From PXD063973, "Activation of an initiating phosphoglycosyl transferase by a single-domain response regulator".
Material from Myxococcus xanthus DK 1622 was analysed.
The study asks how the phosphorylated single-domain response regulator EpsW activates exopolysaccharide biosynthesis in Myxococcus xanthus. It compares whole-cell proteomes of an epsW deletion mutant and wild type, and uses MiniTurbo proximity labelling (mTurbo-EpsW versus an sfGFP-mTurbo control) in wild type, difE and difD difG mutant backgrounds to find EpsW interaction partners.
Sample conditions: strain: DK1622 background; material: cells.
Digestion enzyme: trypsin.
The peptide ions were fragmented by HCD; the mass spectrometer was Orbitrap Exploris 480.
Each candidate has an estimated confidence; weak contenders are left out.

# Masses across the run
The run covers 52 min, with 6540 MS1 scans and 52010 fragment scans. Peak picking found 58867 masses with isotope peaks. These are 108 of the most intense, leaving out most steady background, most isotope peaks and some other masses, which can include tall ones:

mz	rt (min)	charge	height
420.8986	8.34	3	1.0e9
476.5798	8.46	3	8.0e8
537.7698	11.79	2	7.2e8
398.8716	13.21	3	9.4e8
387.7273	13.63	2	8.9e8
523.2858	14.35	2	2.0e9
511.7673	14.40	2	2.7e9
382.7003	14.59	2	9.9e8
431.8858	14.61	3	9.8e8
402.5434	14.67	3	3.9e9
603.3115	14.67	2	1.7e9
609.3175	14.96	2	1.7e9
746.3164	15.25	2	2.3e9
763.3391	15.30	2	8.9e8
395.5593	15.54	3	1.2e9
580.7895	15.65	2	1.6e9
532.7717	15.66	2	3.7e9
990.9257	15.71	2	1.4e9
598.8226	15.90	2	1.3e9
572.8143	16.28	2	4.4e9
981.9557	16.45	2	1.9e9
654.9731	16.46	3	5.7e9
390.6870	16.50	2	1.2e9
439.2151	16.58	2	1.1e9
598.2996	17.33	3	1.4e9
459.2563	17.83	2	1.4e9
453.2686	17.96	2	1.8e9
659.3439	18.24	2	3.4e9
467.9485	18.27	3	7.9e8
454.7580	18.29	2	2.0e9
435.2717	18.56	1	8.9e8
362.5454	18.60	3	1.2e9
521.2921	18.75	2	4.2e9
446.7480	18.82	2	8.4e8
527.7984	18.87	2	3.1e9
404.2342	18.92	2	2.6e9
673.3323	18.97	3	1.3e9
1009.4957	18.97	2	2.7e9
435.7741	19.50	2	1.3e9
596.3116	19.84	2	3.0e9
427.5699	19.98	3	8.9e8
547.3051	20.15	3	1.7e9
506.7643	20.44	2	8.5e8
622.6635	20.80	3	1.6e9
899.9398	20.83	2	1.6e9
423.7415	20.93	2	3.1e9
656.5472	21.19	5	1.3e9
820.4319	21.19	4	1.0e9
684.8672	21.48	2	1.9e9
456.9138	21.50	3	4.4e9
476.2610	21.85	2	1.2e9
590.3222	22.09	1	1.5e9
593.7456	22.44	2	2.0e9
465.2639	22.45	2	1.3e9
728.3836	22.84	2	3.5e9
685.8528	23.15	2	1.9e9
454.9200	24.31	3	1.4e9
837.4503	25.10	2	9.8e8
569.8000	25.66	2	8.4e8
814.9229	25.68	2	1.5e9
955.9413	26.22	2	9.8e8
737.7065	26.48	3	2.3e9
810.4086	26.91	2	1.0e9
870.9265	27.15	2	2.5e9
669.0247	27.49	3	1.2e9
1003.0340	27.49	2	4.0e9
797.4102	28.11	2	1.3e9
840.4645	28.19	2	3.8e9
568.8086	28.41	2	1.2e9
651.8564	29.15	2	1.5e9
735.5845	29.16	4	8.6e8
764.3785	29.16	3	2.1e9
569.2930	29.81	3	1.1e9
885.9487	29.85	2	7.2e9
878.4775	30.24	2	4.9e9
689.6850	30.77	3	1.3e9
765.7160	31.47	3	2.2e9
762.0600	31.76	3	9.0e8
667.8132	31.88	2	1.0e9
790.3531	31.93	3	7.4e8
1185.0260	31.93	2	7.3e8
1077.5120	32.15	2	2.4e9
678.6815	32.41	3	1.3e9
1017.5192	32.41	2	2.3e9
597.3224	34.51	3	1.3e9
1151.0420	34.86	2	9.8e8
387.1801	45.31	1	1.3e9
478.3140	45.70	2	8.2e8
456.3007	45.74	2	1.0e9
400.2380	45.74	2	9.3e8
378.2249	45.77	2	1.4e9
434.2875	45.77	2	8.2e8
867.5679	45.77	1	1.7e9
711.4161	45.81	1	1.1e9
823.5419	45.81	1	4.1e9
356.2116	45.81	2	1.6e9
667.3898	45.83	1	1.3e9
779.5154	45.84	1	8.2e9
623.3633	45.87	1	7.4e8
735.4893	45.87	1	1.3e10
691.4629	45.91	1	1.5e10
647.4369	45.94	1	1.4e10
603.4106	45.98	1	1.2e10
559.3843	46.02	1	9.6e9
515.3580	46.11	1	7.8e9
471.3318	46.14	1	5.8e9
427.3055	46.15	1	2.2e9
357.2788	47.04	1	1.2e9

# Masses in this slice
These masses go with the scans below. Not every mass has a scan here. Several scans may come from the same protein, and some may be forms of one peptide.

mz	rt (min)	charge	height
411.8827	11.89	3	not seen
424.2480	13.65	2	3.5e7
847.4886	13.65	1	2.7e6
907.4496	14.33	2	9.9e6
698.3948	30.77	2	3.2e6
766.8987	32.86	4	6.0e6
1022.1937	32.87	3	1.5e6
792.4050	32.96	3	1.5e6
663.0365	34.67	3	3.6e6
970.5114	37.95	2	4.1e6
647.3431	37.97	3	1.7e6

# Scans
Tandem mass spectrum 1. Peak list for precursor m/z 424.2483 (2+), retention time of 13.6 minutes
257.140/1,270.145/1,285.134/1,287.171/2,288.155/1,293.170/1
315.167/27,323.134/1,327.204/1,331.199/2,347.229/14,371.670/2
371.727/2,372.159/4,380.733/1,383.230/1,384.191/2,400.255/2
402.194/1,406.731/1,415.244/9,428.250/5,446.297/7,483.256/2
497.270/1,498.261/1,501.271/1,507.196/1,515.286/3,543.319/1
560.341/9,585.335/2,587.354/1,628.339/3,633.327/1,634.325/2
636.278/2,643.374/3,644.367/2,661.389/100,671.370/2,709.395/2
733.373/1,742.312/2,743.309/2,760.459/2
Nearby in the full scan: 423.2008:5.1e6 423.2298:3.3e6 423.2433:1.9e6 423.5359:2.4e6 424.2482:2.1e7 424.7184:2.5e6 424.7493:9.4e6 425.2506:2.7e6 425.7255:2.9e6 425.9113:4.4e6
Peak identities: 347.23 y3 +ISK; 446.30 y4 +V; 560.34 y5 +N; 661.39 y6 +T; 331.20 y6++; 760.46 y7 +V; 380.73 y7++; 288.16 b3 +SVT; 402.19 b4 +N; 501.27 b5 +V; 543.32 y5-NH3; 643.37 y6-H2O; 644.37 y6-NH3; 371.73 y7-H2O++; 270.15 b3-H2O; 384.19 b4-H2O; 483.26 b5-H2O; 415.24 prec-H2O++; 315.17 int(VTN); 327.20 int(NVI); 428.25 int(TNVI)
Top hit: SVTNVISK
Probability correct: 0.99
Alternatives: none

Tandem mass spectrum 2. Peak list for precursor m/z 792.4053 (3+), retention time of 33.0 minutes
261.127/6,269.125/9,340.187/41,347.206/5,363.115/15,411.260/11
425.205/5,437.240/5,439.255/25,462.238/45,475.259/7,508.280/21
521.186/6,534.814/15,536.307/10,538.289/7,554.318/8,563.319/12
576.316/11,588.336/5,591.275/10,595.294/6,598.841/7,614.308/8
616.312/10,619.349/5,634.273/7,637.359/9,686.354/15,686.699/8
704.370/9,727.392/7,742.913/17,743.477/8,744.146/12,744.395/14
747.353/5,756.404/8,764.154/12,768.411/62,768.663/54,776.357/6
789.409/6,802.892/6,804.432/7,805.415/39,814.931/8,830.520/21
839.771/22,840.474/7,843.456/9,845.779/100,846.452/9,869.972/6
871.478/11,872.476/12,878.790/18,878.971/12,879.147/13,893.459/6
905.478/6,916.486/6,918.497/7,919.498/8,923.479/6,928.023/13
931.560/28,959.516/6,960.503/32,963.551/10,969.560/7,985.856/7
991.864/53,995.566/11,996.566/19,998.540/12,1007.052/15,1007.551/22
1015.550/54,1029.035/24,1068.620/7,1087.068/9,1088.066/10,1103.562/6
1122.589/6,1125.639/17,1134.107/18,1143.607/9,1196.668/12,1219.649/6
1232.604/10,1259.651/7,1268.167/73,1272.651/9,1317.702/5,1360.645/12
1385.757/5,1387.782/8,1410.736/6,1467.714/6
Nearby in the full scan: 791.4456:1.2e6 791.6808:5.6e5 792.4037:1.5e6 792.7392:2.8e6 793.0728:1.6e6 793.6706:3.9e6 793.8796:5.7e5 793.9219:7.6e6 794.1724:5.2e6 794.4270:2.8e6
Peak identities: 462.24 y4; 591.28 y5 +E; 704.37 y6 +L; 805.42 y7 +T; 918.50 y8 +I; 1015.55 y9 +P; 508.28 y9++; 1143.61 y10 +Q; 1272.65 y11 +E; 814.93 y14++ +DKL; 871.48 y15++ +I; 928.02 y16++ +L; 1007.05 y18++ +SA; 1087.07 y19++ +C[+57.0215]; 1122.59 y20++ +A; 363.12 b3 +MAC[+57.0215]; 521.19 b5 +SA; 634.27 b6 +L; 747.35 b7 +I; 1103.56 b10 +DKL; 1232.60 b11 +E; 1360.65 b12 +Q; 686.35 y6-H2O; 919.50 y16-NH3++; 340.19 int(LEP); 554.32 int(PITLE); 1007.55 y18++ iso1
Top hit: MAC[+57.0215]SALIDKLEQPITLEPMSK
Probability correct: 0.99
Alternatives: none

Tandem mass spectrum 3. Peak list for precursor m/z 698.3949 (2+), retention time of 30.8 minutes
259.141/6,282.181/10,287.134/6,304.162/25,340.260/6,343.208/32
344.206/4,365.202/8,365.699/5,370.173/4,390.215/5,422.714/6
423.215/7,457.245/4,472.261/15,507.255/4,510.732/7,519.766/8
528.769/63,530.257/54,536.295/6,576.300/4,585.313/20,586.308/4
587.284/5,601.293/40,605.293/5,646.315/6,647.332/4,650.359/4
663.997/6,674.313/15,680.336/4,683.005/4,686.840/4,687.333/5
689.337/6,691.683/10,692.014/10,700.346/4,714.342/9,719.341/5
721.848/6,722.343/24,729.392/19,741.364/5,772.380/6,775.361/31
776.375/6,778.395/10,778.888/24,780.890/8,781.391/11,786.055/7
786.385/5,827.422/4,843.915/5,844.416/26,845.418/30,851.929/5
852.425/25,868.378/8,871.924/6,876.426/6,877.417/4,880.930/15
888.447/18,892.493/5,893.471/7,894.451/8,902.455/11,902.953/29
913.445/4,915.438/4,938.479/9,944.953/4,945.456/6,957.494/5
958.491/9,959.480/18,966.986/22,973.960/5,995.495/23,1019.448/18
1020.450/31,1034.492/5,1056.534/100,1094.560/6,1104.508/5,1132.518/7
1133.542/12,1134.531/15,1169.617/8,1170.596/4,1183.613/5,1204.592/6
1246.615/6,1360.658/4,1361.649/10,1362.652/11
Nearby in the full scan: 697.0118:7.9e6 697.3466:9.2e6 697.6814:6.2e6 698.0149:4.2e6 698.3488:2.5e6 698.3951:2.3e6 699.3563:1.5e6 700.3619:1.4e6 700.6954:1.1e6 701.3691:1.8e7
Peak identities: 343.21 y3 +PAR; 587.28 y5 +ED; 674.31 y6 +S; 775.36 y7 +T; 888.45 y8 +L; 959.48 y9 +A; 1056.53 y10 +P; 528.77 y10++; 1169.62 y11 +L; 585.31 y11++; 340.26 b3 +LLL; 519.77 y10-H2O++; 576.30 y11-H2O++; 282.18 int(LPA)
Top hit: LLLPALTSEDPAR
Probability correct: 0.99
Alternatives: none

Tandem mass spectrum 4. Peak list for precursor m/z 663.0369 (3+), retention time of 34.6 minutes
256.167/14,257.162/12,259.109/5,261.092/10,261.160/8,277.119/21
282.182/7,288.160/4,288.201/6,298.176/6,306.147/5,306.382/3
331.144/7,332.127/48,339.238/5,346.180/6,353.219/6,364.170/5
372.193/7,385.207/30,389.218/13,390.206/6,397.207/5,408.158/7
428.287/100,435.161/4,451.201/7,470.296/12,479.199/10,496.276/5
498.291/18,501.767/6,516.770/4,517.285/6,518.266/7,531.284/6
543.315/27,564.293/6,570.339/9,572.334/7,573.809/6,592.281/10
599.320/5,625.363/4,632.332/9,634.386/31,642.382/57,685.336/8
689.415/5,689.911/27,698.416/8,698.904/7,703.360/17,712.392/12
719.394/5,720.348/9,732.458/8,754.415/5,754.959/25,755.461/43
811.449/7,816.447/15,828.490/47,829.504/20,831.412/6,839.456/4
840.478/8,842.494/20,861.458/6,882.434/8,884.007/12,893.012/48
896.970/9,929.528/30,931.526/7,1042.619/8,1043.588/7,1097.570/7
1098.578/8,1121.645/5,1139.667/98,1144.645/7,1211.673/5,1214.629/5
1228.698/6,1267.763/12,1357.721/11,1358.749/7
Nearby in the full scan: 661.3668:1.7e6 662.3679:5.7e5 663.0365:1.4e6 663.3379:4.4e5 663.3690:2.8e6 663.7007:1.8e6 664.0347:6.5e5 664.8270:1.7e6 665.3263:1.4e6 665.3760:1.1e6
Peak identities: 428.29 y4; 543.32 y5 +D; 642.38 y6 +V; 755.46 y7 +L; 842.49 y8 +S; 929.53 y9 +S; 1042.62 y10 +L; 1139.67 y11 +P; 570.34 y11++; 1267.76 y12 +K; 634.39 y12++; 698.42 y13++ +Q; 754.96 y14++ +L; 828.49 y15++ +F; 893.01 y16++ +E; 332.13 b3 +AME; 479.20 b4 +F; 592.28 b5 +L; 689.42 y13-H2O++; 884.01 y16-H2O++; 831.41 b7-NH3; 1214.63 b11-H2O; 451.20 a4; 257.16 int(QK); 259.11 int(EF-H2O); 261.09 int(ME); 261.16 int(FL); 277.12 int(EF); 282.18 int(PIA); 298.18 int(PLS); 339.24 int(KPL); 385.21 int(PLSS); 389.22 int(FLQ); 397.21 int(DPIA); 408.16 int(MEF); 498.29 int(PLSSL)
Top hit: AMEFLQKPLSSLVDPIAK
Probability correct: 0.99
Alternatives: none

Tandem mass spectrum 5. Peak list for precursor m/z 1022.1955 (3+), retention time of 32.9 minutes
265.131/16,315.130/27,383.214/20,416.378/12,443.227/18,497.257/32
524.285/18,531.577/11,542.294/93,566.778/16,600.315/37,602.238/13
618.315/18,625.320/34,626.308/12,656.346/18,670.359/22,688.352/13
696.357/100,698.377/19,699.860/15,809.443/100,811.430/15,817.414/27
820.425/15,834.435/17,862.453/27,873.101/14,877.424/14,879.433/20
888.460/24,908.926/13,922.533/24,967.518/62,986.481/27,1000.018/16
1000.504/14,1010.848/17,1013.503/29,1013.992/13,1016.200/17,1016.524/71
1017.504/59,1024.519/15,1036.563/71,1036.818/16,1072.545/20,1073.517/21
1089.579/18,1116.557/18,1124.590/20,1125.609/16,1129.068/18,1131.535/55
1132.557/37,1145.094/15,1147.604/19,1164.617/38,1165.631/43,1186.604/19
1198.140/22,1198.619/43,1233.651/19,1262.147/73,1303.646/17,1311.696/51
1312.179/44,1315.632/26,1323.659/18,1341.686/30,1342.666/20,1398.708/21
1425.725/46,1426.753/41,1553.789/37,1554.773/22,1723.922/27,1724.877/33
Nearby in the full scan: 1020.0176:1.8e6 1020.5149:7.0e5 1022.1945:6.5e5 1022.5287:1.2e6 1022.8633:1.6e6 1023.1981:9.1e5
Peak identities: 383.21 y3 +HAR; 497.26 y4 +N; 625.32 y5 +Q; 696.36 y6 +A; 809.44 y7 +I; 922.53 y8 +I; 1036.56 y9 +N; 1164.62 y10 +Q; 1311.70 y11 +F; 656.35 y11++; 1425.73 y12 +N; 1553.79 y13 +Q; 1723.92 y15 +GL; 862.45 y15++; 967.52 y17++ +PL; 1124.59 y20++ +AEN; 1198.14 y21++ +F; 1233.65 y22++ +A; 1262.15 y23++ +G; 315.13 b4; 443.23 b5 +K; 542.29 b6 +V; 670.36 b8 +GA; 817.41 b9 +F; 888.46 b10 +A; 1017.50 b11 +E; 1131.54 b12 +N; 1341.69 b14 +PL; 1398.71 b15 +G; 699.86 b15++; 820.43 b17++ +LQ; 1147.60 y10-NH3; 524.29 b6-H2O; 1323.66 b14-H2O; 811.43 b17-H2O++; 1016.20 prec-H2O+++; 1016.52 prec-NH3+++
Top hit: GAADKVGAFAENPLGLQNFQNIIAQNHAR
Probability correct: 0.99
Alternatives: none
Apparently also in the isolation window: TEGLDLVEISPMASPPVC[+57.0215]K (2+), giving 600.32 y5; 986.48 y9; 1073.52 y10; 1186.60 y11

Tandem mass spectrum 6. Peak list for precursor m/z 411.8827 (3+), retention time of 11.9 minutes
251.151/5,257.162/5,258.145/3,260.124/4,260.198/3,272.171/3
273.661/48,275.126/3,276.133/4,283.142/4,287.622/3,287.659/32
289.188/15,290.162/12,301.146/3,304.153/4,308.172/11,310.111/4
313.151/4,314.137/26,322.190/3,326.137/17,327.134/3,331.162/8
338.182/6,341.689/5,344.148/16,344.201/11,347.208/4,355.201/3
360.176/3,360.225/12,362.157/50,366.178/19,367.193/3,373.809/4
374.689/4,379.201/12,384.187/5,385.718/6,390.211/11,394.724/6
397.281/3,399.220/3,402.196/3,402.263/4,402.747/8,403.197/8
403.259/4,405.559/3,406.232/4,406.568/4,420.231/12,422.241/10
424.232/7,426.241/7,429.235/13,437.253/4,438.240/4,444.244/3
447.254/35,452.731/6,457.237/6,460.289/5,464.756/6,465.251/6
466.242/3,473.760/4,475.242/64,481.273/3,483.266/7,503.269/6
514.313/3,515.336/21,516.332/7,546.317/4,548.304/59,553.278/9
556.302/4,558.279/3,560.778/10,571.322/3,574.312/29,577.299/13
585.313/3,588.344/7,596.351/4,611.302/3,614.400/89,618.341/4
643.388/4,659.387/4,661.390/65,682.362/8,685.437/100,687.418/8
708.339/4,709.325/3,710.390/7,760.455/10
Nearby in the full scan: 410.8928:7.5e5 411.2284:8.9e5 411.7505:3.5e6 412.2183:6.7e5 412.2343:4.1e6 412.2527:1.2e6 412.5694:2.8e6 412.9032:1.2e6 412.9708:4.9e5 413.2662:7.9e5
Peak identities: 272.17 y2 +PR; 426.24 y4 +PG; 483.27 y5 +G; 596.35 y6 +L; 710.39 y7 +N; 424.23 y8++ +H; 503.27 y10++ +GT; 560.78 y11++ +D; 466.24 y5-NH3; 290.16 y6-NH3++; 258.15 a3
Top hit: IDGTHNLGPGPR
Probability correct: 0.85
Alternatives: none

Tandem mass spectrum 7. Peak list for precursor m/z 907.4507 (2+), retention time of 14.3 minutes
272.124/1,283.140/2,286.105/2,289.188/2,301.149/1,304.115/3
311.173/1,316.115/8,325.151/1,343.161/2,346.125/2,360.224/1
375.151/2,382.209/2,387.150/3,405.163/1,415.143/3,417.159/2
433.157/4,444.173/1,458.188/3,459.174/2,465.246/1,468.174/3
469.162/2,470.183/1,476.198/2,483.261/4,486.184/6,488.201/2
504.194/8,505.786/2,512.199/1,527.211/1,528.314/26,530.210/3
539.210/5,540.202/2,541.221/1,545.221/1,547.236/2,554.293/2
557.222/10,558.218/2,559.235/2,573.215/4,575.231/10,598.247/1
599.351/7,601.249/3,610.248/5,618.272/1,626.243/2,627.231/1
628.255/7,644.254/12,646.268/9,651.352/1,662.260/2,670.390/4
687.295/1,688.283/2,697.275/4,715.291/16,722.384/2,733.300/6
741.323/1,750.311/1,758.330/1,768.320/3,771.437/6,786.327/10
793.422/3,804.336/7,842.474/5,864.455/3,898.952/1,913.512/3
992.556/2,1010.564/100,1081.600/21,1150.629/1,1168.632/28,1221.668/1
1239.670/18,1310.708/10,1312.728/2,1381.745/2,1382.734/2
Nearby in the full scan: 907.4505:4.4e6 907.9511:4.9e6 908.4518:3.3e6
Peak identities: -
Top hit: unidentified

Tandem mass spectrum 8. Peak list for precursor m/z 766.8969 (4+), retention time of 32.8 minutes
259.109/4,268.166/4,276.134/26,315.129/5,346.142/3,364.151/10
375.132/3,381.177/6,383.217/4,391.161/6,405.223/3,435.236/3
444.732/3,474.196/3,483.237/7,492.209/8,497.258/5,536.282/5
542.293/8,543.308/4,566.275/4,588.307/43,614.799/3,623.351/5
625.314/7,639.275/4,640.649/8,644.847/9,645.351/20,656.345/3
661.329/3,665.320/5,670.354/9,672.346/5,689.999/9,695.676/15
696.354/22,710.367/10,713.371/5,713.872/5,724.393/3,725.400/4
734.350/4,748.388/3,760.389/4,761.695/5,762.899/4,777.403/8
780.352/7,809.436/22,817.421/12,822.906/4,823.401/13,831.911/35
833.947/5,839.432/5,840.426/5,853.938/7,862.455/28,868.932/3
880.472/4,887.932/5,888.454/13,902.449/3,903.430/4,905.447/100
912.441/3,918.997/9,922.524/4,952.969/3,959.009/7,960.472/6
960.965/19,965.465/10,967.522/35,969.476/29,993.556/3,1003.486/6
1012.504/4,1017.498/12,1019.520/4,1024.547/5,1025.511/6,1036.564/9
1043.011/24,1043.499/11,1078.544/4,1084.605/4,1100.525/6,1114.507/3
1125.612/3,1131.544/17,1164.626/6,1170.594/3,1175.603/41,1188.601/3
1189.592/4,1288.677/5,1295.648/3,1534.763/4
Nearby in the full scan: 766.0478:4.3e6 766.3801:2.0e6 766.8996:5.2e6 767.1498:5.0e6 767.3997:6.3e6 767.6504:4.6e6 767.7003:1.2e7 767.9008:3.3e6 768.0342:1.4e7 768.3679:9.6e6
The same neutral mass as scan 5, in a different charge state and at about the same time. Shared peaks include scan 5's y6, y7, y8, y9, y10, y11++, y15++ and y17++.
Peak identities: 383.22 y3 +HAR; 497.26 y4 +N; 625.31 y5 +Q; 696.35 y6 +A; 809.44 y7 +I; 405.22 y7++; 922.52 y8 +I; 1036.56 y9 +N; 1164.63 y10 +Q; 656.35 y11++ +F; 713.37 y12++ +N; 777.40 y13++ +Q; 833.95 y14++ +L; 862.46 y15++ +G; 919.00 y16++ +L; 967.52 y17++ +P; 645.35 y17+++; 1024.55 y18++ +N; 315.13 b4; 542.29 b6 +KV; 670.35 b8 +GA; 817.42 b9 +F; 888.45 b10 +A; 444.73 b10++; 1017.50 b11 +E; 1131.54 b12 +N; 566.28 b12++; 614.80 b13++ +P; 853.94 y15-NH3++; 959.01 y17-NH3++; 1189.59 y21-NH3++; 1114.51 b12-NH3; 868.93 b18-NH3++; 268.17 int(PLG); 276.13 int(GAF); 623.35 int(PLGLQN); 713.87 y12++ iso1
Top hit: GAADKVGAFAENPLGLQNFQNIIAQNHAR
Probability correct: 0.99
Alternatives: none

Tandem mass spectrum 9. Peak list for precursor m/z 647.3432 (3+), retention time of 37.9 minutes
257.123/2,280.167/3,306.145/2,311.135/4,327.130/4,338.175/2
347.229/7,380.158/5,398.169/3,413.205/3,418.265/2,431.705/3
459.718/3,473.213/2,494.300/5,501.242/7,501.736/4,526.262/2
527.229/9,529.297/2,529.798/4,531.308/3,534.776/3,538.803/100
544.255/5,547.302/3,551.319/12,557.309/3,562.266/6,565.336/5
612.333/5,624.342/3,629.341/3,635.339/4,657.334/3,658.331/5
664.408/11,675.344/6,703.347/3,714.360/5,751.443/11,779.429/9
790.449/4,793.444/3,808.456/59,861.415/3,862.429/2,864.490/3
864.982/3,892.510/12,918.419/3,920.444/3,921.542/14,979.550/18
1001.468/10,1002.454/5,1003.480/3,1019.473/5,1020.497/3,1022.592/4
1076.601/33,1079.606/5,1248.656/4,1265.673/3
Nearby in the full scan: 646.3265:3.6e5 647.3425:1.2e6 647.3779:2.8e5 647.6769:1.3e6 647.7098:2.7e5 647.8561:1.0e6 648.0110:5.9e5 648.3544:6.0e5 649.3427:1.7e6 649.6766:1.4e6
Peak identities: 347.23 y3 +LSK; 494.30 y4 +F; 551.32 y5 +G; 664.41 y6 +L; 751.44 y7 +S; 808.46 y8 +G; 921.54 y9 +L; 1022.59 y10 +T; 1079.61 y11 +G; 1265.67 y13 +GE; 257.12 b3 +QGA; 562.27 b6 +ASF; 675.34 b7 +L; 861.42 b9 +GE; 918.42 b10 +G; 1019.47 b11 +T; 790.45 y8-H2O; 531.31 y11-H2O++; 1248.66 y13-NH3; 624.34 y13-H2O++; 311.14 b4-NH3; 398.17 b5-NH3; 544.26 b6-H2O; 657.33 b7-H2O; 658.33 b7-NH3; 714.36 b8-H2O; 1001.47 b11-H2O; 1002.45 b11-NH3; 306.15 int(ASF)
Top hit: QGAASFLGEGTLGSLGFLSK
Probability correct: 0.99
Alternatives: none

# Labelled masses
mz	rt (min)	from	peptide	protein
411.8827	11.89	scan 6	IDGTHNLGPGPR	sdhB
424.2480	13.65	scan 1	SVTNVISK	Uncharacterized protein (Q1CVS7)
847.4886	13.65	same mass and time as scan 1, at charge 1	SVTNVISK	Uncharacterized protein (Q1CVS7)
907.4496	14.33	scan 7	not assigned	-
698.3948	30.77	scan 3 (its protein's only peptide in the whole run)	LLLPALTSEDPAR	TIGR02270 family protein (Q1DG97) (rests on one peptide)
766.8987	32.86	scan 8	GAADKVGAFAENPLGLQNFQNIIAQNHAR	Uncharacterized protein (Q1CVS7)
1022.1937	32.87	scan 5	GAADKVGAFAENPLGLQNFQNIIAQNHAR	Uncharacterized protein (Q1CVS7)
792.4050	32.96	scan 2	MAC[+57.0215]SALIDKLEQPITLEPMSK	sdhB
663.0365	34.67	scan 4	AMEFLQKPLSSLVDPIAK	Uncharacterized protein (Q1CVS7)
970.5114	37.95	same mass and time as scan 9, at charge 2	QGAASFLGEGTLGSLGFLSK	Uncharacterized protein (Q1CVS7)
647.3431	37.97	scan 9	QGAASFLGEGTLGSLGFLSK	Uncharacterized protein (Q1CVS7)

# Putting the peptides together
- Scans 1, 4, 5, 8 and 9: 4 peptides of Uncharacterized protein (MXAN_7389, Q1CVS7). These scans cover residues 6-13, 32-49, 75-94 and 111-139 of its 142 residues.
- Scans 2 and 6: 2 peptides of succinate dehydrogenase (sdhB, Q1D6J0). These scans cover residues 89-109 and 136-147 of its 269 residues.